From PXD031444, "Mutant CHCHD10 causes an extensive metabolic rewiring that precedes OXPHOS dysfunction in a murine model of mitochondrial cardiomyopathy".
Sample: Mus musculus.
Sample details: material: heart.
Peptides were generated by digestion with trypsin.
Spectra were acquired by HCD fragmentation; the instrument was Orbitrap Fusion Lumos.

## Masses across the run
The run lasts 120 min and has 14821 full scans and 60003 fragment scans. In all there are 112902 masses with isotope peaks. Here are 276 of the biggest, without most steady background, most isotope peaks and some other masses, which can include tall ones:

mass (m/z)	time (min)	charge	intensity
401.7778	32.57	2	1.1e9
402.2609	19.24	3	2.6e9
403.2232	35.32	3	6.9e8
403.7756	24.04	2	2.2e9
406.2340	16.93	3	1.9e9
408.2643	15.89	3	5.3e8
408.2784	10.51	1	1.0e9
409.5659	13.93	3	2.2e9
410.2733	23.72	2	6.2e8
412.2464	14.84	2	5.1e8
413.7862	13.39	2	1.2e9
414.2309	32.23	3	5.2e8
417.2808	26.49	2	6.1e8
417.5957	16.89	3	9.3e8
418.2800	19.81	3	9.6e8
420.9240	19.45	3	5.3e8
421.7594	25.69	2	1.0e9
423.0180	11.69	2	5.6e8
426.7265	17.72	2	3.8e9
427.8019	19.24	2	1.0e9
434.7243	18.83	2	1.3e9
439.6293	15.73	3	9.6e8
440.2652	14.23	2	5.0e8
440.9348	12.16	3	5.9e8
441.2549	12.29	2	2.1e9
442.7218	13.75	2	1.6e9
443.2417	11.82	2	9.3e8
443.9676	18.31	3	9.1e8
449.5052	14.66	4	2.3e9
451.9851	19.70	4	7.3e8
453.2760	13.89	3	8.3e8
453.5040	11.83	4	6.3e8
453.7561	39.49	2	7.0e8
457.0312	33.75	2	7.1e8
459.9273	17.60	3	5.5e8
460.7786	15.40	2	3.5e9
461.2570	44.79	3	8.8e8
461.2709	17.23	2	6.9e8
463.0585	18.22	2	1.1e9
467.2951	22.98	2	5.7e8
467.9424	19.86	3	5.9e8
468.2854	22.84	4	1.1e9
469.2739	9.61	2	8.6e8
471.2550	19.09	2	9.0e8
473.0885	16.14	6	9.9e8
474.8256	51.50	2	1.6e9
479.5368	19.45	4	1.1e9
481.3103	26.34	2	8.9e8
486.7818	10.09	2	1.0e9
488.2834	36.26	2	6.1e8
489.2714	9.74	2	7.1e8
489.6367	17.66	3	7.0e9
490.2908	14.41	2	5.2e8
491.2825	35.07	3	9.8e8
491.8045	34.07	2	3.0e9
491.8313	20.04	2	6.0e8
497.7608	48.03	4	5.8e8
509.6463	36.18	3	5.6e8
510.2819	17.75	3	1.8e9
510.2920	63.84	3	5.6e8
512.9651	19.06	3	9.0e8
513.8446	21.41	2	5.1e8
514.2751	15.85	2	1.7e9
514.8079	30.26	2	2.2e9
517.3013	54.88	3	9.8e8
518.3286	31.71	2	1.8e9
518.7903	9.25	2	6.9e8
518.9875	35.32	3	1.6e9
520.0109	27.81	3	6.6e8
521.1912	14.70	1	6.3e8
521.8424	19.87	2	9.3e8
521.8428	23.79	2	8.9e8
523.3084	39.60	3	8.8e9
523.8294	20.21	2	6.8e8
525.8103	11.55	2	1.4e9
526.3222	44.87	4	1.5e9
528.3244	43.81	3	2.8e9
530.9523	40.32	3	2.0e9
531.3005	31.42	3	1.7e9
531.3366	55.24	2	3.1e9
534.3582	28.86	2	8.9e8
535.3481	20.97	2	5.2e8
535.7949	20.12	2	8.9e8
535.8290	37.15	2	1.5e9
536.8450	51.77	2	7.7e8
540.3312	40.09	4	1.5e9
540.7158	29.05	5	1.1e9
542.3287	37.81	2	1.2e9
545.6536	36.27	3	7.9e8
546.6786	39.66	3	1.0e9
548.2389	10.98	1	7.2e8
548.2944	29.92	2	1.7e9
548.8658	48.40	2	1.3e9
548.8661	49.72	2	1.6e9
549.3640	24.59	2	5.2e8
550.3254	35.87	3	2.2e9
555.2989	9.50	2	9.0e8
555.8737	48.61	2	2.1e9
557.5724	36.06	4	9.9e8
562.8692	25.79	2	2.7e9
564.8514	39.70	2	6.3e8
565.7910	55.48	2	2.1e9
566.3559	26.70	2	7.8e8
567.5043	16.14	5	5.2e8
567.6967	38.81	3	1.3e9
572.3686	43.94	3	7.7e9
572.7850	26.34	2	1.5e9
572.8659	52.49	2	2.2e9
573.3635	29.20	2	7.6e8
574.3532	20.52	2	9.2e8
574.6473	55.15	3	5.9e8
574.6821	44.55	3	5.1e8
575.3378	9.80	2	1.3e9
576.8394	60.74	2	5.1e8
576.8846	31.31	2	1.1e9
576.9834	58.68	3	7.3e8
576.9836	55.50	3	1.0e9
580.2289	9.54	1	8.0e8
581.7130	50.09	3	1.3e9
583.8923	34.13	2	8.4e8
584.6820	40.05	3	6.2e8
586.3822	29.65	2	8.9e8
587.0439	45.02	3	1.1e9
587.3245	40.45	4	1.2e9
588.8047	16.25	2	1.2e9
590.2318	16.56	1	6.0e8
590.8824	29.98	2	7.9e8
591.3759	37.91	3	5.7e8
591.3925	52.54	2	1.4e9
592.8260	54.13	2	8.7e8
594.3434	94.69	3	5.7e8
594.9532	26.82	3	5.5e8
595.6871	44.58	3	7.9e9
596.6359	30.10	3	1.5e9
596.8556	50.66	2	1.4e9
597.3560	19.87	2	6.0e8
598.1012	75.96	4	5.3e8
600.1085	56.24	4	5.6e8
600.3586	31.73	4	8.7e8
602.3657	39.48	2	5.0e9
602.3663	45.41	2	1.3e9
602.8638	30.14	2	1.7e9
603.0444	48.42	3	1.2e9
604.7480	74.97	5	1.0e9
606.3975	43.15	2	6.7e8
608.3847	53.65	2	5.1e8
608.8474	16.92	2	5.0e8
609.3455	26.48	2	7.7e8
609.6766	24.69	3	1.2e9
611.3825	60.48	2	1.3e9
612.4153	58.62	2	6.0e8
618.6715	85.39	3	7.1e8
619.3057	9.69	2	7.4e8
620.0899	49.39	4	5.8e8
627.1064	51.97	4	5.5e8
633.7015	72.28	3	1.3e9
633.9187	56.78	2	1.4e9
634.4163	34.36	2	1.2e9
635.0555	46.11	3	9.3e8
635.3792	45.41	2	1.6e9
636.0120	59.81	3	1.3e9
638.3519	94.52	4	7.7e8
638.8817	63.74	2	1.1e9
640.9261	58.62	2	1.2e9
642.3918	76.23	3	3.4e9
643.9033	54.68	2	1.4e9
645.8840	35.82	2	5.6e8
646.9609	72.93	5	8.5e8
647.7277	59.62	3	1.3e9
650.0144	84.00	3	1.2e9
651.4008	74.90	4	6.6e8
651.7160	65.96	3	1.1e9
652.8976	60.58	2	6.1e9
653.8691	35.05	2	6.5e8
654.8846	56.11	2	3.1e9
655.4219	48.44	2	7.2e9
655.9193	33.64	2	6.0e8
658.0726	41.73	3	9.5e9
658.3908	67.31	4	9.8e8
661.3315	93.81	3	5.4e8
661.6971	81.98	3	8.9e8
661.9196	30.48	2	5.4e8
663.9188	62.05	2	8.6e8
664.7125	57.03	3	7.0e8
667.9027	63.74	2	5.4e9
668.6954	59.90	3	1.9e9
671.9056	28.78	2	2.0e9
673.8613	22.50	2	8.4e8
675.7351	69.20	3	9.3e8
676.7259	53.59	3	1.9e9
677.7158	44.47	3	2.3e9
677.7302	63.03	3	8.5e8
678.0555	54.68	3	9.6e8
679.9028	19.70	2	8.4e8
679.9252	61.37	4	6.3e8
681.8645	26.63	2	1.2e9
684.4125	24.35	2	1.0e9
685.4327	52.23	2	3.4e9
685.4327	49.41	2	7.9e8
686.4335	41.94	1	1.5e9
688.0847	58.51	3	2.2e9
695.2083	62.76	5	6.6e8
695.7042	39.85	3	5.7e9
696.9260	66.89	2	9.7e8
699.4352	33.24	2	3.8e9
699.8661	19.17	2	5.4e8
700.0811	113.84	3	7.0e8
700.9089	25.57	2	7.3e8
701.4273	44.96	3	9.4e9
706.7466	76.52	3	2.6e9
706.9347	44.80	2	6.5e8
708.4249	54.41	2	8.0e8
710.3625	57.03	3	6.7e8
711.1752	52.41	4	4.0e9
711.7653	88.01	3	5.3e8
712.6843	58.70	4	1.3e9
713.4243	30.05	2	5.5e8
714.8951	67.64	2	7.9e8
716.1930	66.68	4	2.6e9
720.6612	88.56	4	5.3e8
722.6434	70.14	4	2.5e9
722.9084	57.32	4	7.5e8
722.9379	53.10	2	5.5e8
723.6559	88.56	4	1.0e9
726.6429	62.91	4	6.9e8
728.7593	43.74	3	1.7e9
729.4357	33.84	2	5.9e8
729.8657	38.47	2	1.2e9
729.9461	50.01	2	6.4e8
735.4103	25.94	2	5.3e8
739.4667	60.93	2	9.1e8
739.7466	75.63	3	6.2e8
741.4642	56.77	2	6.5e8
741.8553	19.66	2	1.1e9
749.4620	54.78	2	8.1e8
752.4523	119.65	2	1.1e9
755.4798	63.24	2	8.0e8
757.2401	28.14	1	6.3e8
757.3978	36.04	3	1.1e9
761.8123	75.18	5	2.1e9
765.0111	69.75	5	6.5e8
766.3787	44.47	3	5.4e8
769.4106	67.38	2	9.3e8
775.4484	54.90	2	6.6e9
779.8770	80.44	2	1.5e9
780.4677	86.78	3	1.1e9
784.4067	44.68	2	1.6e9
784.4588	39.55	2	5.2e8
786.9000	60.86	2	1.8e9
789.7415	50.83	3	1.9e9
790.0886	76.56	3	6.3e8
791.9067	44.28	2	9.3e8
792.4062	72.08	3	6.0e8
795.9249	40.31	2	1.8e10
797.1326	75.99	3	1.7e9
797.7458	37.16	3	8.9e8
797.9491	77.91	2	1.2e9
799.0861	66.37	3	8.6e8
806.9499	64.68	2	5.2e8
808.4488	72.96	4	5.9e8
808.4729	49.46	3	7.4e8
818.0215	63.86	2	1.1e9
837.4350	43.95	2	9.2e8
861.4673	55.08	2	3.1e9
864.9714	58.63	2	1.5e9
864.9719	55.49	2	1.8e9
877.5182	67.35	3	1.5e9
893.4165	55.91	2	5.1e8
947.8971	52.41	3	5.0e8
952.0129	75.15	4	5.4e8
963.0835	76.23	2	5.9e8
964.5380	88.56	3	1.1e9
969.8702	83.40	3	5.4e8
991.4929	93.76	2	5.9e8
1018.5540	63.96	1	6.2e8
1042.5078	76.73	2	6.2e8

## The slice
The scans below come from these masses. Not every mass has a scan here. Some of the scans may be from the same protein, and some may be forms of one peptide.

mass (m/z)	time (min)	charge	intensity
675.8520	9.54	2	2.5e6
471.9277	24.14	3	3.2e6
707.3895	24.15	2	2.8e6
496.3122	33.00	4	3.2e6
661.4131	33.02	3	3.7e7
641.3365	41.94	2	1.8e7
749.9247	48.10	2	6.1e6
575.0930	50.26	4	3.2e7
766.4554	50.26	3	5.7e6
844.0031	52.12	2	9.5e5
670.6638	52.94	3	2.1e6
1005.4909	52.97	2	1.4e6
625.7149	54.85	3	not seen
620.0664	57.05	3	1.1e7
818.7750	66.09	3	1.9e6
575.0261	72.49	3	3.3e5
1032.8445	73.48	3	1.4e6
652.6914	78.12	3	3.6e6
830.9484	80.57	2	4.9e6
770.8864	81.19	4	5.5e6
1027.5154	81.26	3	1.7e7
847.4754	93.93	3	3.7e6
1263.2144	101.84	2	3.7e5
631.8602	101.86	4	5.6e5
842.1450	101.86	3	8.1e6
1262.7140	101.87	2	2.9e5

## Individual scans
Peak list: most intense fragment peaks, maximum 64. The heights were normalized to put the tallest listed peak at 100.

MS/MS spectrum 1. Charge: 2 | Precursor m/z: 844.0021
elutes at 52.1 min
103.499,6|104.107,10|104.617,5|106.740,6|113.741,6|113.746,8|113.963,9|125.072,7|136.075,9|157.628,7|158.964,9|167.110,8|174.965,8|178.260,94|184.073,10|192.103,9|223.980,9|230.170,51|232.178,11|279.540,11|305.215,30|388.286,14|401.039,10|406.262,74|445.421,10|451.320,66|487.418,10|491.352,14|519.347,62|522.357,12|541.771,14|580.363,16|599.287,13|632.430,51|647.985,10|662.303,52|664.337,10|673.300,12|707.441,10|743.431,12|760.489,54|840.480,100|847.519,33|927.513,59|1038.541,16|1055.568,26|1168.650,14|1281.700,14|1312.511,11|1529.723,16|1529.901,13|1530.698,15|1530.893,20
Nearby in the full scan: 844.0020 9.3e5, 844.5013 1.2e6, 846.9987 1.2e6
Interpretation: (tmtpro)-TIIQSPYEK(tmtpro) (99%)
Protein: Beta-1-syntrophin (Sntb1, Q99L88)
Peak annotations: y(1) +K(tmtpro) 451.320; y(2) +E 580.363; y(3) +Y 743.431; y(4) +P 840.480; y(5) +S 927.513; y(6) +Q 1055.568; y(7) +I 1168.650; b(1) +(tmtpro)-T 406.262; b(2) +I 519.347; b(3) +I 632.430; b(4) +Q 760.489; b(5) +S 847.519; y(6)-NH3 1038.541; a(2) 491.352; Imm-Y 136.075; tag ion 305.215

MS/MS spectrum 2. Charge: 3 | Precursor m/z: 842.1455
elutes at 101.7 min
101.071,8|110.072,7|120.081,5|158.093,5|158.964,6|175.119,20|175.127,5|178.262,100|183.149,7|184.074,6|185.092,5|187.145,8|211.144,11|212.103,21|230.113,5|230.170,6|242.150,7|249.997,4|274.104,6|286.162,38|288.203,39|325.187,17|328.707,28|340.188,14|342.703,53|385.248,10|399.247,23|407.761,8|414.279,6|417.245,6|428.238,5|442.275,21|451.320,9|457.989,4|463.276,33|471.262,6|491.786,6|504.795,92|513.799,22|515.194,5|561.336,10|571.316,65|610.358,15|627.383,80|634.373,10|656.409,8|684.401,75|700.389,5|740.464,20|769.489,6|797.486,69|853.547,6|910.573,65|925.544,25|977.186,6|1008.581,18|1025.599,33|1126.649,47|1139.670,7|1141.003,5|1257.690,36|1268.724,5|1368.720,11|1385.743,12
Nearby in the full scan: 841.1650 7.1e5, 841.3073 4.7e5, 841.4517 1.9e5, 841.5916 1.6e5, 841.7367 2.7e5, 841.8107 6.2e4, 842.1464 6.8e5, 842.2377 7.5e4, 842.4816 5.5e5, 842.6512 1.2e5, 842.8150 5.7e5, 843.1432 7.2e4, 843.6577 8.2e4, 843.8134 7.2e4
Interpretation: (tmtpro)-HEIIQTLQMTDGLIPLEIR (99%)
Protein: Methanethiol oxidase (Selenbp1, P17563) (or a close relative)
Peak annotations: y(1) +R 175.119; y(2) +I 288.203; y(3) +E 417.245; y(5) +PL 627.383; y(6) +I 740.464; y(7) +L 853.547; y(8) +G 910.573; y(9) +D 1025.599; y(10) +T 1126.649; y(11) +M 1257.690; y(12) +Q 1385.743; b(1) +(tmtpro)-H 442.275; b(2) +E 571.316; b(2) 2+ 286.162; b(3) +I 684.401; b(3) 2+ 342.703; b(4) +I 797.486; b(4) 2+ 399.247; b(5) +Q 925.544; b(5) 2+ 463.276; b(6) 2+ +T 513.799; b(7) +L 1139.670; b(8) 2+ +Q 634.373; y(1)-NH3 158.093; y(5)-NH3 610.358; y(12)-NH3 1368.720; b(6)-H2O 1008.581; b(6)-H2O 2+ 504.795; b(7)-H2O 2+ 561.336; a(1) 414.279; a(3) 656.409; a(4) 769.489; IP-CO internal 183.149; IP internal 211.144; QT-H2O internal 212.103; QT internal 230.113; IQ internal 242.150; TDG internal 274.104; PLE internal 340.188; Imm-Q 101.071; Imm-H 110.072

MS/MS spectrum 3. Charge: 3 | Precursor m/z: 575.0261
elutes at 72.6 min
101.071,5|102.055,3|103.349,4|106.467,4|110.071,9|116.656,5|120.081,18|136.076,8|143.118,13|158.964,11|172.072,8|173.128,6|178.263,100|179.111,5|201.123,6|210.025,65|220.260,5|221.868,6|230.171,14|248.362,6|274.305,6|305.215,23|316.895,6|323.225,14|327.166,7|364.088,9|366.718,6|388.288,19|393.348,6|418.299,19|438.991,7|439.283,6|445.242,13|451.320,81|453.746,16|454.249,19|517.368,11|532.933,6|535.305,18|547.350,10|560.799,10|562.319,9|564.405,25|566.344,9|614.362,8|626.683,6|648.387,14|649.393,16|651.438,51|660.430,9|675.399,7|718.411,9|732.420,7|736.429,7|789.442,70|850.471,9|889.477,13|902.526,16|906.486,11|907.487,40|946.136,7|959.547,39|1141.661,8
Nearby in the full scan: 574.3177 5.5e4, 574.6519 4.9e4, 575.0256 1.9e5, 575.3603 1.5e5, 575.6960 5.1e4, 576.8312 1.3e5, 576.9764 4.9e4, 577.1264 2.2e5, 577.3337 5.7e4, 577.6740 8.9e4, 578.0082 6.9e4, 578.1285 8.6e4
Interpretation: (tmtpro)-QELGGLGISIK(tmtpro) (99%)
Protein: Beta-1-syntrophin (Sntb1, Q99L88)
Peak annotations: y(1) +K(tmtpro) 451.320; y(2) +I 564.405; y(3) +S 651.438; b(2) +(tmtpro)-QE 562.319; b(3) +L 675.399; b(4) +G 732.420; b(5) +G 789.442; b(6) +L 902.526; b(7) +G 959.547; b(9)-H2O 1141.661; Imm-Q 101.071; Imm-E 102.055; tag ion 305.215

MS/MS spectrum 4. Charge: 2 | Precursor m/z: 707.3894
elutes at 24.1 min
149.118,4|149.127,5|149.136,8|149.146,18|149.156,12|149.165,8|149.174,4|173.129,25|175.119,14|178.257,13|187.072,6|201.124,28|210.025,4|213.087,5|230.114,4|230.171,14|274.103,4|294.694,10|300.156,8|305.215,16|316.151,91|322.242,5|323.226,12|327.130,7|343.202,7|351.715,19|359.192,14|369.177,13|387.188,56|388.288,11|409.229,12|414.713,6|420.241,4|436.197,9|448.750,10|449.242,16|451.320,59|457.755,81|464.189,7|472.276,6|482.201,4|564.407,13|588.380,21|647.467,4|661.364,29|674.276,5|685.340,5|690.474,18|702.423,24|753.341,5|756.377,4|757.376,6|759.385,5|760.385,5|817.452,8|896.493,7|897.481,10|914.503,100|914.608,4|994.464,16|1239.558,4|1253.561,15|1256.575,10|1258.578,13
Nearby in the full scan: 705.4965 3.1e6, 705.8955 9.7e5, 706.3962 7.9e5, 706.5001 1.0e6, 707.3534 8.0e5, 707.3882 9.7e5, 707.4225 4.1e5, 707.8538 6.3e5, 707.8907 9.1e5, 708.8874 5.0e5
Interpretation: SLDAIPDNHK(tmtpro) (99%)
Protein: F-actin-capping protein subunit beta (Capzb, P47757)
Peak annotations: y(1) +K(tmtpro) 451.320; y(2) +H 588.380; y(3) +N 702.423; y(4) +D 817.452; y(5) +P 914.503; y(5) 2+ 457.755; b(2) +SL 201.124; b(3) +D 316.151; b(4) +A 387.188; y(5)-H2O 896.493; y(5)-NH3 897.481; y(5)-H2O 2+ 448.750; y(5)-NH3 2+ 449.242; b(4)-H2O 369.177; a(2) 173.129; a(4) 359.192; DA internal 187.072; PD internal 213.087; LDA internal 300.156; PDN internal 327.130; PDNH internal 464.189; tag ion 305.215

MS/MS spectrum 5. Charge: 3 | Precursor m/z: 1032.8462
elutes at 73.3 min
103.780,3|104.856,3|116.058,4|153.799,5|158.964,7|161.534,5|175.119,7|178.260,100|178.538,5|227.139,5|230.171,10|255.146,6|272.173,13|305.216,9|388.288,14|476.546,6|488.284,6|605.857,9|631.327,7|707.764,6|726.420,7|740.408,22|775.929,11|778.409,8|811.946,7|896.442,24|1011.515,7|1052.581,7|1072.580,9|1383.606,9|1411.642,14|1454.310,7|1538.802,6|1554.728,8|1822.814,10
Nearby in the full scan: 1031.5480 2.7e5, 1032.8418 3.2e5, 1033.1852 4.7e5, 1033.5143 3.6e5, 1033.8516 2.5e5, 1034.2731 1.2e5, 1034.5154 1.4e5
Interpretation: (tmtpro)-GTWEK(tmtpro)PGDAAPM(ox)GYDFWYQPR (90%)
Protein: Methanethiol oxidase (Selenbp1, P17563)
Peak annotations: y(1) +R 175.119; y(2) +P 272.173; y(6) 896.442; b(4) 778.409; b(5) 2+ +K(tmtpro) 605.857; b(8) 2+ +PGD 740.408; b(9) 2+ +A 775.929; y(2)-NH3 255.146; y(11)-CH4SO 1411.642; y(16)-CH4SO 1822.814; parent-CH4SO 3+ 1011.515; tag ion 305.216

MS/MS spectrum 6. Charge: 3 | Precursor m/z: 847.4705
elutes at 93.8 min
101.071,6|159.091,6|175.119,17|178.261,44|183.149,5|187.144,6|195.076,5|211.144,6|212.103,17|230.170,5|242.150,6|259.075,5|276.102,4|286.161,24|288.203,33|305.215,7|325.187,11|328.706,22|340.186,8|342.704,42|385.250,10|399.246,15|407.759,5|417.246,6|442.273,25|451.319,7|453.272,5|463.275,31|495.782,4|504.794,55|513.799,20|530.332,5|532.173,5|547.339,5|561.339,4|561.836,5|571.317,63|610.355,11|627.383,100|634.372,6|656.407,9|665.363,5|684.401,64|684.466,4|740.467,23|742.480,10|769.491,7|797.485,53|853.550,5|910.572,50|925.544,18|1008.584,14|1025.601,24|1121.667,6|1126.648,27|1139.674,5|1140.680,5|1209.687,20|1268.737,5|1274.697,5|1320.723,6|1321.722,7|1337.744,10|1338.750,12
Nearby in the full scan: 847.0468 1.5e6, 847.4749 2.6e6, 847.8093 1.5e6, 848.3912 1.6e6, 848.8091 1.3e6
Relative to scan 2, this peptide measures about 15.98 Da heavier. The peaks in common include that scan's y(2), y(3), y(5), y(6), y(7), y(8), y(9) and y(10).
Interpretation: (tmtpro)-HEIIQTLQM(ox)TDGLIPLEIR (90%)
Protein: Methanethiol oxidase (Selenbp1, P17563) (or a close relative)
Peak annotations: y(1) +R 175.119; y(2) +I 288.203; y(3) +E 417.246; y(4) +L 530.332; y(5) +P 627.383; y(6) +I 740.467; y(7) +L 853.550; y(8) +G 910.572; y(9) +D 1025.601; y(10) +T 1126.648; b(1) +(tmtpro)-H 442.273; b(2) +E 571.317; b(2) 2+ 286.161; b(3) +I 684.401; b(3) 2+ 342.704; b(4) +I 797.485; b(4) 2+ 399.246; b(5) +Q 925.544; b(5) 2+ 463.275; b(6) 2+ +T 513.799; b(7) +L 1139.674; b(8) 2+ +Q 634.372; y(5)-NH3 610.355; y(11)-CH4SO 1209.687; y(12)-CH4SO 1337.744; b(6)-H2O 1008.584; b(6)-H2O 2+ 504.794; b(7)-H2O 1121.667; b(7)-H2O 2+ 561.339; a(3) 656.407; a(4) 769.491; IP-CO internal 183.149; IP internal 211.144; IQ internal 242.150; QM(ox) internal 276.102; PLE internal 340.186; IPLE internal 453.272; Imm-Q 101.071; tag ion 305.215; b(7)-H2O 2+ isotope 561.836; b(7) isotope 1140.680; y(12)-CH4SO isotope 1338.750

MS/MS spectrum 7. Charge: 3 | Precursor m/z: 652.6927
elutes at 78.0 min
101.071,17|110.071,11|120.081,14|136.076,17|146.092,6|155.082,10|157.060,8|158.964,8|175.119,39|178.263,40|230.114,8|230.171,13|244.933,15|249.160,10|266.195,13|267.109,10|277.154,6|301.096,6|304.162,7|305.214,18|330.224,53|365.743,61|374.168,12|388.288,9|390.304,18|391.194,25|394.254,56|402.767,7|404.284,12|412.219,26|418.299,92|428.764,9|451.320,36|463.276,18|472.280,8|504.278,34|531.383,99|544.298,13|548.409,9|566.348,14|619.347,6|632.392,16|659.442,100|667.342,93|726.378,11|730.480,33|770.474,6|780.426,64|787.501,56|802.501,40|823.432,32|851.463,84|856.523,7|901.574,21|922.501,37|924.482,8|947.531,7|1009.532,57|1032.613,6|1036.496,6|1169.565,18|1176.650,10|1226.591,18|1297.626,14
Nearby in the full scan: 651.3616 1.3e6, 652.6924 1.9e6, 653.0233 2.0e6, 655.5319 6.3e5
Interpretation: (tmtpro)-IIQAGC(cam)SAAIYLSER (99%)
Protein: NADPH-dependent 3-demethoxyubiquinone 3-hydroxylase, mitochondrial (Coq7, P97478)
Peak annotations: y(1) +R 175.119; y(2) +E 304.162; y(3) +S 391.194; y(4) +L 504.278; y(5) +Y 667.342; y(6) +I 780.426; y(7) +A 851.463; y(8) +A 922.501; y(9) +S 1009.532; y(10) +C(cam) 1169.565; y(11) +G 1226.591; y(12) +A 1297.626; b(1) +(tmtpro)-I 418.299; b(2) +I 531.383; b(3) +Q 659.442; b(4) +A 730.480; b(5) +G 787.501; b(6) +C(cam) 947.531; y(3)-NH3 374.168; b(5)-NH3 770.474; a(1) 390.304; SAA internal 230.114; IY-CO internal 249.160; IY internal 277.154; Imm-Q 101.071; Imm-Y 136.076; tag ion 305.214

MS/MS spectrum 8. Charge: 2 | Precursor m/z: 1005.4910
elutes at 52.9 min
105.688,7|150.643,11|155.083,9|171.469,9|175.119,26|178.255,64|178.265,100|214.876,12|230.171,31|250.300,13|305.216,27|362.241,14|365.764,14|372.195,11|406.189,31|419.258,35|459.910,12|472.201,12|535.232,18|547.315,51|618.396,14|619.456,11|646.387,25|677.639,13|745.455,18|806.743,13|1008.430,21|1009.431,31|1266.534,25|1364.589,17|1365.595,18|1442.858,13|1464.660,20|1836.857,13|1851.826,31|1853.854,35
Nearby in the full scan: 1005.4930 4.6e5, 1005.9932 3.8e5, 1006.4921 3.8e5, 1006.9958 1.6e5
Interpretation: (tmtpro)-NQVVQEIC(cam)AEEAC(cam)R (99%)
Protein: Collagen alpha-6(VI) chain (Col6a6, Q8C6K9)
Peak annotations: y(1) +R 175.119; y(3) +AC(cam) 406.189; y(4) +E 535.232; y(8) 1008.430; y(11) +VQE 1364.589; b(1) +(tmtpro)-N 419.258; b(2) +Q 547.315; b(3) +V 646.387; b(4) +V 745.455; a(3) 618.396; tag ion 305.216; y(11) isotope 1365.595

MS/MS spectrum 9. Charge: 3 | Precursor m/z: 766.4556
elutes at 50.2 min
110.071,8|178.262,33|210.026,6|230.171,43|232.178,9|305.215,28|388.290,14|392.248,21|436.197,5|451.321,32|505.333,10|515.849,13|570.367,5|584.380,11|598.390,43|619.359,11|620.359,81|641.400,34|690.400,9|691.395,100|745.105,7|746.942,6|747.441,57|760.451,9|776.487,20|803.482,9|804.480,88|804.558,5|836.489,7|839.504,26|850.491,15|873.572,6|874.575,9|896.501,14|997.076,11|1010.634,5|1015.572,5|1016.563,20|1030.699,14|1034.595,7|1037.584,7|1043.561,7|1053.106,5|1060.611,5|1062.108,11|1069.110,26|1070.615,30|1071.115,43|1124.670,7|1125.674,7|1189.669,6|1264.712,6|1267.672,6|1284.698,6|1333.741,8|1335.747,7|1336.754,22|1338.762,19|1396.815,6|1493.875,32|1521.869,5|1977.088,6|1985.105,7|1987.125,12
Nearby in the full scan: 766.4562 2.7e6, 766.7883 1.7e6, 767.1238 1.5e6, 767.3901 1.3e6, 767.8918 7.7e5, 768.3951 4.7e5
Interpretation: (tmtpro)-SLDAIPDNHK(tmtpro)FK(tmtpro) (99%)
Protein: F-actin-capping protein subunit beta (Capzb, P47757)
Peak annotations: y(1) +K(tmtpro) 451.321; y(2) +F 598.390; y(3) +K(tmtpro) 1030.699; y(3) 2+ 515.849; y(4) 2+ +H 584.380; y(5) 2+ +N 641.400; y(6) +D 1396.815; y(7) +P 1493.875; y(7) 2+ 747.441; y(9) 2+ +AI 839.504; b(1) +(tmtpro)-S 392.248; b(2) +L 505.333; b(3) +D 620.359; b(4) +A 691.395; b(5) +I 804.480; b(7) +PD 1016.563; b(9) +NH 1267.672; b(10) 2+ +K(tmtpro) 850.491; y(6)-NH3 2+ 690.400; a(5) 776.487; parent-H2O 3+ 760.451; HK(tmtpro) internal 570.367; PDNHK(tmtpro)F internal 1043.561; Imm-H 110.071; tag ion 305.215

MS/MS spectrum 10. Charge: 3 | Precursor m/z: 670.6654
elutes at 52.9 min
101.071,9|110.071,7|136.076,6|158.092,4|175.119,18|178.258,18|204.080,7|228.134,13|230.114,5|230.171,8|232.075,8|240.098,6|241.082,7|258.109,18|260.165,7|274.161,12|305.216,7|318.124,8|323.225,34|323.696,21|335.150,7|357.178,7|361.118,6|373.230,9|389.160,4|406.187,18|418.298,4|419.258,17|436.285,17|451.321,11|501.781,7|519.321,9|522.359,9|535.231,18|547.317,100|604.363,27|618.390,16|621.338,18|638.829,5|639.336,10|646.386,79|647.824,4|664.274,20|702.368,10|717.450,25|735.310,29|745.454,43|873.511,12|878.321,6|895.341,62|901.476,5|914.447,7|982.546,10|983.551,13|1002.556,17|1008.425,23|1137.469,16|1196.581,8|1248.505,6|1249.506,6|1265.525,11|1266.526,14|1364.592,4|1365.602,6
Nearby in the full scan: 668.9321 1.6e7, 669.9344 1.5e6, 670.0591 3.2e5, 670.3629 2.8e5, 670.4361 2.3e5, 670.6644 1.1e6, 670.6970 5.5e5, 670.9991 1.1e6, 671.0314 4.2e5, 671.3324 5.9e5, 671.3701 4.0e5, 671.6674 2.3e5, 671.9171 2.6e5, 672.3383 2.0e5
The same neutral mass as scan 8, at another charge and at about the same time. Shared peaks include that scan's b(2), b(3), b(4), y(1), y(3), y(4), y(8) and y(11).
Interpretation: (tmtpro)-NQVVQEIC(cam)AEEAC(cam)R (99%)
Protein: Collagen alpha-6(VI) chain (Col6a6, Q8C6K9)
Peak annotations: y(1) +R 175.119; y(2) +C(cam) 335.150; y(3) +A 406.187; y(4) +E 535.231; y(5) +E 664.274; y(6) +A 735.310; y(7) +C(cam) 895.341; y(8) +I 1008.425; y(9) +E 1137.469; y(10) +Q 1265.525; y(11) +V 1364.592; b(1) +(tmtpro)-N 419.258; b(2) +Q 547.317; b(3) +V 646.386; b(4) +V 745.454; b(5) +Q 873.511; b(6) +E 1002.556; y(1)-NH3 158.092; y(2)-NH3 318.124; y(3)-NH3 389.160; y(7)-NH3 878.321; y(10)-NH3 1248.505; a(2) 519.321; a(3) 618.390; C(cam)A-CO internal 204.080; QV internal 228.134; QE-CO internal 230.114; C(cam)A internal 232.075; QE-H2O internal 240.098; QE internal 258.109; VQE internal 357.178; C(cam)AE internal 361.118; Imm-Q 101.071; tag ion 305.216; y(10)-NH3 isotope 1249.506; y(10) isotope 1266.526; y(11) isotope 1365.602

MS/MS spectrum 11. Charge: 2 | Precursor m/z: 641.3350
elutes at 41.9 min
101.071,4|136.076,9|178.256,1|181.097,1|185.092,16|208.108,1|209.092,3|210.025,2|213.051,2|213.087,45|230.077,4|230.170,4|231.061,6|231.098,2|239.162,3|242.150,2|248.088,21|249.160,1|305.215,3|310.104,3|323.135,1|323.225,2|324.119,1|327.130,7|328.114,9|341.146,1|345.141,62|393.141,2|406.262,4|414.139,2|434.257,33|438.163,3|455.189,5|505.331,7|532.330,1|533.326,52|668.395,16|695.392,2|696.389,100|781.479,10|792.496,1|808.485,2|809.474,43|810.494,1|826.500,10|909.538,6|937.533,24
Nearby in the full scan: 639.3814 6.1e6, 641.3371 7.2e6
Interpretation: (tmtpro)-Q(deam)VYIQPDN (99%)
Protein: F-actin-capping protein subunit beta (Capzb, P47757)
Peak annotations: y(2) +DN 248.088; y(3) +P 345.141; b(1) +(tmtpro)-Q(deam) 434.257; b(2) +V 533.326; b(3) +Y 696.389; b(4) +I 809.474; b(5) +Q 937.533; y(2)-H2O 230.077; y(2)-NH3 231.061; y(3)-H2O 327.130; y(3)-NH3 328.114; y(4)-H2O 455.189; a(1) 406.262; a(2) 505.331; a(3) 668.395; a(4) 781.479; a(5) 909.538; PD-CO internal 185.092; PD internal 213.087; IQ internal 242.150; QPD internal 341.146; Imm-Q 101.071; Imm-Y 136.076; tag ion 305.215

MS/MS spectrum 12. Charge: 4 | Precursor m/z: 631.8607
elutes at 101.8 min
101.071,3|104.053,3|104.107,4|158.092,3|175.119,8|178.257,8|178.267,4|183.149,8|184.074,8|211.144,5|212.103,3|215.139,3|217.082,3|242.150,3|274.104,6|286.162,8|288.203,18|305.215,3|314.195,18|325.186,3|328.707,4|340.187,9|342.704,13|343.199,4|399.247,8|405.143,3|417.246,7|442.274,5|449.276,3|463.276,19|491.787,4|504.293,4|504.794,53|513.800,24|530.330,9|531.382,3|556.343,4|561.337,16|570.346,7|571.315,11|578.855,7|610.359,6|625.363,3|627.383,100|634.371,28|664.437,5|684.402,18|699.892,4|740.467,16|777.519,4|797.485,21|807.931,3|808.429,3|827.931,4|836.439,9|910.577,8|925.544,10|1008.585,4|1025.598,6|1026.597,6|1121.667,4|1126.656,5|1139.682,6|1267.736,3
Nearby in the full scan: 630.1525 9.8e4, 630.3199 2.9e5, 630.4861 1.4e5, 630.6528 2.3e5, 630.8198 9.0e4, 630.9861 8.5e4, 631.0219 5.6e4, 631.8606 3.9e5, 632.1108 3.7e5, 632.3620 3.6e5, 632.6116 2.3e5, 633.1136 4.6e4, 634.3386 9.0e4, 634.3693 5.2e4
Same neutral mass as scan 2, in a different charge state and at about the same time. The peaks in common include scan 2's y(1), y(2), y(3), y(5), y(6), y(8), y(9) and y(10).
Interpretation: (tmtpro)-HEIIQTLQMTDGLIPLEIR (99%)
Protein: Methanethiol oxidase (Selenbp1, P17563) (or a close relative)
Peak annotations: y(1) +R 175.119; y(2) +I 288.203; y(3) +E 417.246; y(4) +L 530.330; y(5) +P 627.383; y(5) 2+ 314.195; y(6) +I 740.467; y(8) +GL 910.577; y(9) +D 1025.598; y(10) +T 1126.656; b(1) +(tmtpro)-H 442.274; b(2) +E 571.315; b(2) 2+ 286.162; b(3) +I 684.402; b(3) 2+ 342.704; b(4) +I 797.485; b(4) 2+ 399.247; b(5) +Q 925.544; b(5) 2+ 463.276; b(6) +T 1026.597; b(6) 2+ 513.800; b(7) +L 1139.682; b(7) 2+ 570.346; b(8) +Q 1267.736; b(8) 2+ 634.371; b(9) 2+ +M 699.892; b(11) 2+ +TD 807.931; b(12) 2+ +G 836.439; y(1)-NH3 158.092; y(5)-NH3 610.359; b(6)-H2O 1008.585; b(6)-H2O 2+ 504.794; b(7)-H2O 1121.667; b(7)-H2O 2+ 561.337; b(8)-H2O 2+ 625.363; b(12)-NH3 2+ 827.931; IP-CO internal 183.149; IP internal 211.144; TL internal 215.139; TD internal 217.082; IQ internal 242.150; TDG internal 274.104; IQT-H2O internal 325.186; PLE internal 340.187; IQT internal 343.199; MTDG internal 405.143; Imm-Q 101.071; Imm-M 104.053; tag ion 305.215; b(11) 2+ isotope 808.429

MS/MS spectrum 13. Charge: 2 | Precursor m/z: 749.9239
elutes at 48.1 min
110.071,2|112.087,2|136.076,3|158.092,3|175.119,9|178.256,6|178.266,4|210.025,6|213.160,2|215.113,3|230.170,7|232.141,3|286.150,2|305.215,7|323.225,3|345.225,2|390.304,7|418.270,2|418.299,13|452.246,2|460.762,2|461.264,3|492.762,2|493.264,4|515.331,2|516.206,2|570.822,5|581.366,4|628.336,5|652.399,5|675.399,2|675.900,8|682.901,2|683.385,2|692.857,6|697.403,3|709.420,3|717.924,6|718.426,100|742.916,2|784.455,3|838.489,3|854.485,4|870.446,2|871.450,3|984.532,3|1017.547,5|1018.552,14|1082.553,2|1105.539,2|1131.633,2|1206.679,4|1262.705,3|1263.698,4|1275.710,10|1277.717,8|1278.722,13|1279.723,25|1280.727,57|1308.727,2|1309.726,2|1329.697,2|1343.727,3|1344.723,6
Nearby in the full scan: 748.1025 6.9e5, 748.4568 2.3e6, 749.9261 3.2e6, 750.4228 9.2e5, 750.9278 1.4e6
Interpretation: (tmtpro)-IYAGQM(ox)AVLGR (90%)
Protein: NADPH-dependent 3-demethoxyubiquinone 3-hydroxylase, mitochondrial (Coq7, P97478)
Peak annotations: y(1) +R 175.119; y(2) +G 232.141; y(3) +L 345.225; y(5) +AV 515.331; b(1) +(tmtpro)-I 418.299; b(2) +Y 581.366; b(3) +A 652.399; b(4) +G 709.420; y(1)-NH3 158.092; y(2)-NH3 215.113; y(9)-CH4SO 854.485; y(10)-CH4SO 1017.547; a(1) 390.304; parent-CH4SO 2+ 717.924; Imm-R-NH3 112.087; Imm-Y 136.076; tag ion 305.215

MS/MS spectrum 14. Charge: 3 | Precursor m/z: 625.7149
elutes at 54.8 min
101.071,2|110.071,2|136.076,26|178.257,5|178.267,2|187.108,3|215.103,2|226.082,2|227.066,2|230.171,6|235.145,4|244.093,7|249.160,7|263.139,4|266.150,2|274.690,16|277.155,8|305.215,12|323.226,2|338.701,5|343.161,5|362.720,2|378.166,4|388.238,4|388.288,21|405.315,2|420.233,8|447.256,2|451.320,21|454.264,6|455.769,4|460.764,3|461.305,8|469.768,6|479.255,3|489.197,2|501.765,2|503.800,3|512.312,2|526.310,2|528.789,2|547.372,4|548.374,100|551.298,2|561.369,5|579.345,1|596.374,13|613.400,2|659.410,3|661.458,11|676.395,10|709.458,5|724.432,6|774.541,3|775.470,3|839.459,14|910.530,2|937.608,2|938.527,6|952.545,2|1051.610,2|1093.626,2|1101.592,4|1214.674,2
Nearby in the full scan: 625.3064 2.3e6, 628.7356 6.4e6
Interpretation: YK(tmtpro)QDVYLLPK(tmtpro) (99%)
Protein: S-adenosylhomocysteine hydrolase-like protein 1 (Ahcyl1, Q80SW1) (or a close relative)
Peak annotations: y(1) +K(tmtpro) 451.320; y(2) +P 548.374; y(2) 2+ 274.690; y(3) +L 661.458; y(4) +L 774.541; y(5) +Y 937.608; b(2) +YK(tmtpro) 596.374; b(3) +Q 724.432; b(3) 2+ 362.720; b(4) +D 839.459; b(4) 2+ 420.233; b(5) +V 938.527; b(5) 2+ 469.768; b(6) +Y 1101.592; b(6) 2+ 551.298; b(7) +L 1214.674; b(2)-NH3 579.345; b(5)-H2O 2+ 460.764; a(5) 910.530; DV-CO internal 187.108; DV internal 215.103; VY-CO internal 235.145; QD internal 244.093; YL-CO internal 249.160; VY internal 263.139; YL internal 277.155; QDV internal 343.161; DVY internal 378.166; K(tmtpro)Q internal 561.369; K(tmtpro)QD internal 676.395; Imm-Q 101.071; Imm-Y 136.076; tag ion 305.215

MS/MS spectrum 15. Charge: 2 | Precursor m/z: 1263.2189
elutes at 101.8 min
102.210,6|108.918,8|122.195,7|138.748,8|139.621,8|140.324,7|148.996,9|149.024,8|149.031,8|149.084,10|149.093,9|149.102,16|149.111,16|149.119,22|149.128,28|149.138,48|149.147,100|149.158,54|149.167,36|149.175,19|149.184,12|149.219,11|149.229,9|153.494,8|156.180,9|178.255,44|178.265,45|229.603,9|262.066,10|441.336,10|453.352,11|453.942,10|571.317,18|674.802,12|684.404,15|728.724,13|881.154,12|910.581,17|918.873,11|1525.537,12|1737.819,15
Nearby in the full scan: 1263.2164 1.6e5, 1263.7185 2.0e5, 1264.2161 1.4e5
Interpretation: (tmtpro)-HEIIQTLQMTDGLIPLEIR via the M+1 peak (60%) / other (40%)
Protein: Methanethiol oxidase (Selenbp1, P17563) (or a close relative), if the peptide is right
Peak annotations: y(8) 910.581; b(2) +(tmtpro)-HE 571.317; b(3) +I 684.404

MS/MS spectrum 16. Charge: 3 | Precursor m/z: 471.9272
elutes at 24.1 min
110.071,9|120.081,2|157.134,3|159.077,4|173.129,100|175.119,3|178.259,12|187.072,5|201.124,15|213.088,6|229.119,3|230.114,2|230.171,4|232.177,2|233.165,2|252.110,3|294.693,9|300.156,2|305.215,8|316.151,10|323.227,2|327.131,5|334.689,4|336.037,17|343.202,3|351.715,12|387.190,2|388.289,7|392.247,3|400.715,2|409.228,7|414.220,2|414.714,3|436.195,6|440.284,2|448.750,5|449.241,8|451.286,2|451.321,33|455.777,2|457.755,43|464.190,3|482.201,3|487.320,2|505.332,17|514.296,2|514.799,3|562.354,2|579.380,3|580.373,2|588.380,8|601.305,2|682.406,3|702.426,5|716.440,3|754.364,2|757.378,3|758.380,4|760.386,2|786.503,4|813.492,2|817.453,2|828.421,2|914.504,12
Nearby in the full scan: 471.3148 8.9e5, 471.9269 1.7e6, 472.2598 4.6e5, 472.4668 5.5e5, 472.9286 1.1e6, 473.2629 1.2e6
Same neutral mass as scan 4, at another charge and at about the same time. Shared peaks include scan 4's b(3), b(4), y(1), y(2), y(3), y(4), y(5) and y(5) 2+.
Interpretation: SLDAIPDNHK(tmtpro) (99%)
Protein: F-actin-capping protein subunit beta (Capzb, P47757)
Peak annotations: y(1) +K(tmtpro) 451.321; y(2) +H 588.380; y(2) 2+ 294.693; y(3) +N 702.426; y(3) 2+ 351.715; y(4) +D 817.453; y(4) 2+ 409.228; y(5) +P 914.504; y(5) 2+ 457.755; y(6) 2+ +I 514.296; b(2) +SL 201.124; b(3) +D 316.151; b(4) +A 387.190; y(3)-NH3 2+ 343.202; y(4)-NH3 2+ 400.715; y(5)-H2O 2+ 448.750; y(5)-NH3 2+ 449.241; a(2) 173.129; DA-CO internal 159.077; DA internal 187.072; PD internal 213.088; LD internal 229.119; NH internal 252.110; LDA internal 300.156; PDN internal 327.131; PDNH internal 464.190; Imm-H 110.071; tag ion 305.215

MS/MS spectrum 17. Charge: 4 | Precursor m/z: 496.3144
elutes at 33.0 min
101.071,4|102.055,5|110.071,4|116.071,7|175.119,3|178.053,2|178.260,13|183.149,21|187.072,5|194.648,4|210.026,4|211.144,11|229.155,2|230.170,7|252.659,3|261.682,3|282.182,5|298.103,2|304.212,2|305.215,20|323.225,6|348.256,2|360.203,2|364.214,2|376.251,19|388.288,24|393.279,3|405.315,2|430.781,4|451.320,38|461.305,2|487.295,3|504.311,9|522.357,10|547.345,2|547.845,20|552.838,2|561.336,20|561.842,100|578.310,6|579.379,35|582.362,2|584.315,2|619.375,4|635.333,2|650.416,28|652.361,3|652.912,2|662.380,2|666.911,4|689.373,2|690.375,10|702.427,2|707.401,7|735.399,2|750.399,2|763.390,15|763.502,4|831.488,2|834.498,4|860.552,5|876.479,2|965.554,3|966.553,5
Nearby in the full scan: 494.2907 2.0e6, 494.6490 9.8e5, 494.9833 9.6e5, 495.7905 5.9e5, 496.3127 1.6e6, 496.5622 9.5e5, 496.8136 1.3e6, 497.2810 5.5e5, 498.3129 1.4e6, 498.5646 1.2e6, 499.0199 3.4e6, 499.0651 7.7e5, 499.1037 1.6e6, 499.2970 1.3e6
Interpretation: (tmtpro)-AQGEK(tmtpro)PLAGAK(tmtpro) (90%)
Protein: S-adenosylhomocysteine hydrolase-like protein 1 (Ahcyl1, Q80SW1) (or a close relative)
Peak annotations: y(1) +K(tmtpro) 451.320; y(2) +A 522.357; y(2) 2+ 261.682; y(3) +G 579.379; y(4) +A 650.416; y(5) +L 763.502; y(6) +P 860.552; y(6) 2+ 430.781; b(1) +(tmtpro)-A 376.251; b(2) +Q 504.311; b(3) +G 561.336; b(4) +E 690.375; b(5) 2+ +K(tmtpro) 561.842; b(7) 2+ +PL 666.911; b(8) 2+ +A 702.427; b(5)-H2O 2+ 552.838; a(1) 348.256; a(4) 662.380; PL-CO internal 183.149; GE internal 187.072; PL internal 211.144; PLA internal 282.182; GEK(tmtpro) internal 619.375; Imm-Q 101.071; Imm-E 102.055; tag ion 305.215

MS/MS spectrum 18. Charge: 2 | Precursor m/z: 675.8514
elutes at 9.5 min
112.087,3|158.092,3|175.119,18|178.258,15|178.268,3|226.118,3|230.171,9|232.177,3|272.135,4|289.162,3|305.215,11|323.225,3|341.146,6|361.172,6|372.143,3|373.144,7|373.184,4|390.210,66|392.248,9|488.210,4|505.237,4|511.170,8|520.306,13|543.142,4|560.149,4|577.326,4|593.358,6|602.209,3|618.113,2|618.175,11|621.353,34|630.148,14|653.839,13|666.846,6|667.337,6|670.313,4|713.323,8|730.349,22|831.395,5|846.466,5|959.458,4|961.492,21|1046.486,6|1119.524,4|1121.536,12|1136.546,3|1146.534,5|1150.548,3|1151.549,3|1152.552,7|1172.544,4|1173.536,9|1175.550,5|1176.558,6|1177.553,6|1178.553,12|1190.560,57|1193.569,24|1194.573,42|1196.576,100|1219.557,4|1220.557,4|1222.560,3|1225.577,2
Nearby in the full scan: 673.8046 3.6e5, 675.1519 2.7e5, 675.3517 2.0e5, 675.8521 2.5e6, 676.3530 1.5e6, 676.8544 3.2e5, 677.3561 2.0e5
Interpretation: (tmtpro)-SQTPQDTNR (99%)
Protein: BCL2/adenovirus E1B 19 kDa protein-interacting protein 3 (Bnip3, O55003)
Peak annotations: y(1) +R 175.119; y(2) +N 289.162; y(3) +T 390.210; y(4) +D 505.237; y(6) +PQ 730.349; y(7) +T 831.395; y(8) +Q 959.458; b(1) +(tmtpro)-S 392.248; b(2) +Q 520.306; b(3) +T 621.353; b(5) +PQ 846.466; b(6) +D 961.492; y(1)-NH3 158.092; y(2)-NH3 272.135; y(3)-NH3 373.184; y(4)-NH3 488.210; y(6)-NH3 713.323; a(3) 593.358; parent-H2O 2+ 666.846; parent-NH3 2+ 667.337; PQD internal 341.146; Imm-R-NH3 112.087; tag ion 305.215

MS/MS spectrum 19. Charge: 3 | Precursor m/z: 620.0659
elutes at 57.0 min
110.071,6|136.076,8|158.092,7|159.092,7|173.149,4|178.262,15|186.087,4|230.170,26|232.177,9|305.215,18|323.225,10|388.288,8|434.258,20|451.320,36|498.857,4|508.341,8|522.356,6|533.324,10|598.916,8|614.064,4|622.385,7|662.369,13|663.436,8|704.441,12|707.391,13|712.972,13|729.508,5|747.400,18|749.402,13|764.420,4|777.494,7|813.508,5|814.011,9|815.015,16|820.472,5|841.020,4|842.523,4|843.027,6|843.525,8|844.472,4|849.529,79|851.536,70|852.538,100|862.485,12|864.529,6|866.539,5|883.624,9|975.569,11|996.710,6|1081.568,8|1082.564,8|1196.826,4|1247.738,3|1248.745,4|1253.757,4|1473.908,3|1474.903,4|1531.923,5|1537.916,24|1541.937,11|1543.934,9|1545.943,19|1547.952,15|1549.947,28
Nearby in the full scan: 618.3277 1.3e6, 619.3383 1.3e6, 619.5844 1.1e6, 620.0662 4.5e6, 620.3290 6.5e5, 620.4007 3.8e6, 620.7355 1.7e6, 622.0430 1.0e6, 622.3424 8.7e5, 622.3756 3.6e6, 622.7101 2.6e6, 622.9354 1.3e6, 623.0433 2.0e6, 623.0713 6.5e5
Interpretation: (tmtpro)-EVESILK(tmtpro)K(tmtpro) (99%)
Protein: BCL2/adenovirus E1B 19 kDa protein-interacting protein 3 (Bnip3, O55003)
Peak annotations: y(1) +K(tmtpro) 451.320; y(2) +K(tmtpro) 883.624; y(3) +L 996.710; y(3) 2+ 498.857; y(5) +SI 1196.826; y(5) 2+ 598.916; y(6) 2+ +E 663.436; y(7) 2+ +V 712.972; b(1) +(tmtpro)-E 434.258; b(2) +V 533.324; b(3) +E 662.369; b(4) +S 749.402; b(5) +I 862.485; b(6) +L 975.569; b(7) 2+ +K(tmtpro) 704.441; b(5)-H2O 844.472; parent-H2O 3+ 614.064; tag ion 305.215

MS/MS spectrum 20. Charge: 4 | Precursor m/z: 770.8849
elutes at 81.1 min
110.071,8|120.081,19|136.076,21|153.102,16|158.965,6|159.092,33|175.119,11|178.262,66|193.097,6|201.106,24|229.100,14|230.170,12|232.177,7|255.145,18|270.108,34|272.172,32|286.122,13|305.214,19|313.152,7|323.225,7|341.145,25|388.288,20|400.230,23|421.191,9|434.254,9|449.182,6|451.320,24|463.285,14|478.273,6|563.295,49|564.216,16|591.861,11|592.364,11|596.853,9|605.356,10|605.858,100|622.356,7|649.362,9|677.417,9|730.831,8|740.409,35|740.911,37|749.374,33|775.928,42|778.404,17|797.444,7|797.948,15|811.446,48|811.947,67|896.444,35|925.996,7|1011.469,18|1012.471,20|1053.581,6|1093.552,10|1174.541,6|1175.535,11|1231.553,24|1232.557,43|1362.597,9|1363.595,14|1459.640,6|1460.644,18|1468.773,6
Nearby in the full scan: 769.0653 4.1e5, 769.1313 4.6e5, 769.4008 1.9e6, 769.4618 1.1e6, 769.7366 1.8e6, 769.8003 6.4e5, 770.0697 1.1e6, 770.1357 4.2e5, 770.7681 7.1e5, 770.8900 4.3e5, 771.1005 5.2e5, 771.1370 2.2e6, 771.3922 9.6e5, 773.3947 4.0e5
Against scan 5, this peptide measures about 16.01 Da lighter. Recurring here: that scan's b(4), b(5) 2+, b(8) 2+, b(9) 2+, y(1), y(2) and y(6).
Interpretation: (tmtpro)-GTWEK(tmtpro)PGDAAPMGYDFWYQPR (99%)
Protein: Methanethiol oxidase (Selenbp1, P17563)
Peak annotations: y(1) +R 175.119; y(2) +P 272.172; y(3) +Q 400.230; y(4) +Y 563.295; y(5) +W 749.374; y(6) +F 896.444; y(7) +D 1011.469; y(8) +Y 1174.541; y(9) +G 1231.553; y(10) +M 1362.597; y(11) +P 1459.640; b(2) +(tmtpro)-GT 463.285; b(3) +W 649.362; b(4) +E 778.404; b(5) 2+ +K(tmtpro) 605.858; b(8) 2+ +PGD 740.409; b(9) 2+ +A 775.928; b(10) 2+ +A 811.446; y(2)-NH3 255.145; b(5)-H2O 2+ 596.853; PM-CO internal 201.106; PM internal 229.100; PGD internal 270.108; PMG internal 286.122; PGDA internal 341.145; DFW internal 449.182; PMGYD internal 564.216; Imm-F 120.081; Imm-Y 136.076; Imm-W 159.092; tag ion 305.214; b(8) 2+ isotope 740.911; b(10) 2+ isotope 811.947; y(7) isotope 1012.471; y(10) isotope 1363.595

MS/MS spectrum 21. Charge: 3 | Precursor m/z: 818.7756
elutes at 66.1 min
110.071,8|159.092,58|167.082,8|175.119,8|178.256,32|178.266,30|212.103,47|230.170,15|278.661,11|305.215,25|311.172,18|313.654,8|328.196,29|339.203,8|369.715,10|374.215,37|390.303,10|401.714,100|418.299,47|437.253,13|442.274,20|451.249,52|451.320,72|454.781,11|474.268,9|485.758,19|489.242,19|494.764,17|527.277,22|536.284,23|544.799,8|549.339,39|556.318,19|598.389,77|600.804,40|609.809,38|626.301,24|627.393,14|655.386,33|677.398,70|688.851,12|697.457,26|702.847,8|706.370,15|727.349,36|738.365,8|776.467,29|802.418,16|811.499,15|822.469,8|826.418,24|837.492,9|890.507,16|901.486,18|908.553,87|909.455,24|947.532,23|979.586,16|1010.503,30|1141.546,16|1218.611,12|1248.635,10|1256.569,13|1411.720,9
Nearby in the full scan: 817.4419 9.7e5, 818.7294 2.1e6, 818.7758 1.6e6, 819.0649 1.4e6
Interpretation: (tmtpro)-HNVM(ox)VSTEWAAPNVFK(tmtpro) (99%)
Protein: Methanethiol oxidase (Selenbp1, P17563) (or a close relative)
Peak annotations: y(1) +K(tmtpro) 451.320; y(2) +F 598.389; y(3) +V 697.457; y(4) +N 811.499; y(5) +P 908.553; y(5) 2+ 454.781; y(6) +A 979.586; b(1) +(tmtpro)-H 442.274; b(2) +N 556.318; b(2) 2+ 278.661; b(3) +V 655.386; b(3) 2+ 328.196; b(4) +M(ox) 802.418; b(4) 2+ 401.714; b(5) +V 901.486; b(5) 2+ 451.249; b(6) 2+ +S 494.764; b(8) +TE 1218.611; b(8) 2+ 609.809; b(9) 2+ +W 702.847; b(10) 2+ +A 738.365; b(5)-CH4SO 837.492; b(6)-H2O 2+ 485.758; b(7)-H2O 2+ 536.284; b(8)-H2O 2+ 600.804; a(3) 627.393; PN internal 212.103; PNV internal 311.172; Imm-H 110.071; Imm-W 159.092; tag ion 305.215

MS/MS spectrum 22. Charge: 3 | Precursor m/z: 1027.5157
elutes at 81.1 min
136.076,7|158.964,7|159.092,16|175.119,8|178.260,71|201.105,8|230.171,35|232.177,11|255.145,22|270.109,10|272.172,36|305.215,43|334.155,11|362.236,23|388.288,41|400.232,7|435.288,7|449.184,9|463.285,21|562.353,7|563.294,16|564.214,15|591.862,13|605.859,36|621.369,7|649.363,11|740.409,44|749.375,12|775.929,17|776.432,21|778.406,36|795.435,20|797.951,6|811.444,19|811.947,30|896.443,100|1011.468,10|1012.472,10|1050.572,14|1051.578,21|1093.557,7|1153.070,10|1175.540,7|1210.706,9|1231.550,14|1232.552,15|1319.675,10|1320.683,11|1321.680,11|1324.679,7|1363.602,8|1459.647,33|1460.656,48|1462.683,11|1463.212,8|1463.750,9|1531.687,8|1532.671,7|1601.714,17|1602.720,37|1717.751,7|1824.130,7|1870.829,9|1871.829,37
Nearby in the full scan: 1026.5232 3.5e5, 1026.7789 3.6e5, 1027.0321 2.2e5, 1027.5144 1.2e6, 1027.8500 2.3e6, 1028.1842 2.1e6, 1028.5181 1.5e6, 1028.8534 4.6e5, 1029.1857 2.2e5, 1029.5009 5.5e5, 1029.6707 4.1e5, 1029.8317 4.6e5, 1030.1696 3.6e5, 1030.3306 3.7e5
The same neutral mass as scan 20, at another charge and at about the same time. Shared peaks include scan 20's y(2), y(3), y(4), y(5), y(6), y(7), y(9) and y(11).
Interpretation: (tmtpro)-GTWEK(tmtpro)PGDAAPMGYDFWYQPR (99%)
Protein: Methanethiol oxidase (Selenbp1, P17563)
Peak annotations: y(1) +R 175.119; y(2) +P 272.172; y(3) +Q 400.232; y(4) +Y 563.294; y(5) +W 749.375; y(6) +F 896.443; y(7) +D 1011.468; y(9) +GY 1231.550; y(11) +PM 1459.647; y(13) +AA 1601.714; y(16) +PGD 1870.829; b(1) +(tmtpro)-G 362.236; b(2) +T 463.285; b(3) +W 649.363; b(4) +E 778.406; b(5) +K(tmtpro) 1210.706; b(5) 2+ 605.859; b(8) 2+ +PGD 740.409; b(9) 2+ +A 775.929; b(10) 2+ +A 811.444; y(2)-NH3 255.145; a(2) 435.288; a(3) 621.369; PGD internal 270.109; FW internal 334.155; DFW internal 449.184; EK(tmtpro) internal 562.353; PMGYD internal 564.214; Imm-Y 136.076; Imm-W 159.092; tag ion 305.215; b(9) 2+ isotope 776.432; b(10) 2+ isotope 811.947; y(7) isotope 1012.472; y(9) isotope 1232.552; y(11) isotope 1460.656

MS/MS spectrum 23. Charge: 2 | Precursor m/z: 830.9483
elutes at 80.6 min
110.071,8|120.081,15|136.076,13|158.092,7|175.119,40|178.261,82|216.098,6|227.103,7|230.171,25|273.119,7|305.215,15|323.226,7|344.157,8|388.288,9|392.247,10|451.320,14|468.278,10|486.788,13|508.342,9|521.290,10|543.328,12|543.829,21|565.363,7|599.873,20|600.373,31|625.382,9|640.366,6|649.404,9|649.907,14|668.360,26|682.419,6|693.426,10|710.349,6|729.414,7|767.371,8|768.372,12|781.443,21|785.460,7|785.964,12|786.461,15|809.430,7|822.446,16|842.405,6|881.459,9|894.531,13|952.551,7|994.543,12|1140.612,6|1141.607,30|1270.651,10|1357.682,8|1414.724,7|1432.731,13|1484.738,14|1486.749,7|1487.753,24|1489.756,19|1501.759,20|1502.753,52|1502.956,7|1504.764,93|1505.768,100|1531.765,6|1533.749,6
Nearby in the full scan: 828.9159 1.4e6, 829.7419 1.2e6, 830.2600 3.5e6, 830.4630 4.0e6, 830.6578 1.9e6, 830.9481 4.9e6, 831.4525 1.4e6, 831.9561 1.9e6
Interpretation: (tmtpro)-SEFLLGTFTGER (99%)
Protein: Collagen alpha-6(VI) chain (Col6a6, Q8C6K9)
Peak annotations: y(1) +R 175.119; y(6) 710.349; y(7) +G 767.371; y(10) +FLL 1140.612; b(1) +(tmtpro)-S 392.247; b(2) +E 521.290; b(3) +F 668.360; b(4) +L 781.443; b(5) +L 894.531; y(1)-NH3 158.092; y(3)-NH3 344.157; a(3) 640.366; Imm-F 120.081; tag ion 305.215

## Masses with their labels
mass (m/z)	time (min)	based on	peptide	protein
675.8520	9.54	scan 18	(tmtpro)-SQTPQDTNR	Bnip3
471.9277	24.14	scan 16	SLDAIPDNHK(tmtpro)	Capzb
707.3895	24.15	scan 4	SLDAIPDNHK(tmtpro)	Capzb
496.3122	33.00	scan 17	(tmtpro)-AQGEK(tmtpro)PLAGAK(tmtpro)	Ahcyl1 (or a close relative)
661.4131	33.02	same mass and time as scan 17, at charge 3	(tmtpro)-AQGEK(tmtpro)PLAGAK(tmtpro)	Ahcyl1 (or a close relative)
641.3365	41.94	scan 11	(tmtpro)-Q(deam)VYIQPDN	Capzb
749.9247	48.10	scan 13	(tmtpro)-IYAGQM(ox)AVLGR	Coq7
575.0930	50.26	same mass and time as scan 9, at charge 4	(tmtpro)-SLDAIPDNHK(tmtpro)FK(tmtpro)	Capzb
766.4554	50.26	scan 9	(tmtpro)-SLDAIPDNHK(tmtpro)FK(tmtpro)	Capzb
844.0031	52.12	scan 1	(tmtpro)-TIIQSPYEK(tmtpro)	Sntb1
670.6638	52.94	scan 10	(tmtpro)-NQVVQEIC(cam)AEEAC(cam)R	Col6a6
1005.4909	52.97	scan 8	(tmtpro)-NQVVQEIC(cam)AEEAC(cam)R	Col6a6
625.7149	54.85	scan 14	YK(tmtpro)QDVYLLPK(tmtpro)	Ahcyl1 (or a close relative)
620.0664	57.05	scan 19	(tmtpro)-EVESILK(tmtpro)K(tmtpro)	Bnip3
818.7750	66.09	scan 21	(tmtpro)-HNVM(ox)VSTEWAAPNVFK(tmtpro)	Selenbp1 (or a close relative)
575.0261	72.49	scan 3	(tmtpro)-QELGGLGISIK(tmtpro)	Sntb1
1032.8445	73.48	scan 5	(tmtpro)-GTWEK(tmtpro)PGDAAPM(ox)GYDFWYQPR	Selenbp1
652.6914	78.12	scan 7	(tmtpro)-IIQAGC(cam)SAAIYLSER	Coq7
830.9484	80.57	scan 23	(tmtpro)-SEFLLGTFTGER	Col6a6
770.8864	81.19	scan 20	(tmtpro)-GTWEK(tmtpro)PGDAAPMGYDFWYQPR	Selenbp1
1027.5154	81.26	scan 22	(tmtpro)-GTWEK(tmtpro)PGDAAPMGYDFWYQPR	Selenbp1
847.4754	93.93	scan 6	(tmtpro)-HEIIQTLQM(ox)TDGLIPLEIR	Selenbp1 (or a close relative)
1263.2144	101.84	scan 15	(tmtpro)-HEIIQTLQMTDGLIPLEIR via the M+1 peak (uncertain)	Selenbp1 (or a close relative), if the peptide is right
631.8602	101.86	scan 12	(tmtpro)-HEIIQTLQMTDGLIPLEIR	Selenbp1 (or a close relative)
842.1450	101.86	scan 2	(tmtpro)-HEIIQTLQMTDGLIPLEIR	Selenbp1 (or a close relative)
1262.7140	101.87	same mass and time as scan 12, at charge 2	(tmtpro)-HEIIQTLQMTDGLIPLEIR	Selenbp1 (or a close relative)

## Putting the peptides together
- Scans 1 and 3: 2 peptides of Beta-1-syntrophin (Sntb1, Q99L88). These scans cover residues 117-127 and 476-484 of its 537 residues.
- Scans 2, 5, 6, 12, 20, 21 and 22: 3 peptides of Methanethiol oxidase (Selenbp1, P17563). These scans cover residues 175-211 and 236-254 of its 472 residues. 2 of the peptides could also come from a close relative. Scan 15 may belong here too.
- Scans 4, 9, 11 and 16: 3 peptides of F-actin-capping protein subunit beta (Capzb, P47757). These scans cover residues 245-256 and 270-277 of its 277 residues.
- Scans 7 and 13: 2 peptides of NADPH-dependent 3-demethoxyubiquinone 3-hydroxylase, mitochondrial (Coq7, P97478). These scans cover residues 66-76 and 202-216 of its 217 residues.
- Scans 8, 10 and 23: 2 peptides of Collagen alpha-6(VI) chain (Col6a6, Q8C6K9). These scans cover residues 603-616 and 1049-1060 of its 2265 residues.
- Scans 14 and 17: 2 peptides of S-adenosylhomocysteine hydrolase-like protein 1 (Ahcyl1, Q80SW1). These scans cover residues 137-147 and 477-486 of its 530 residues. Each could also come from a close relative.
- Scans 18 and 19: 2 peptides of BCL2/adenovirus E1B 19 kDa protein-interacting protein 3 (Bnip3, O55003). These scans cover residues 64-72 and 98-105 of its 187 residues.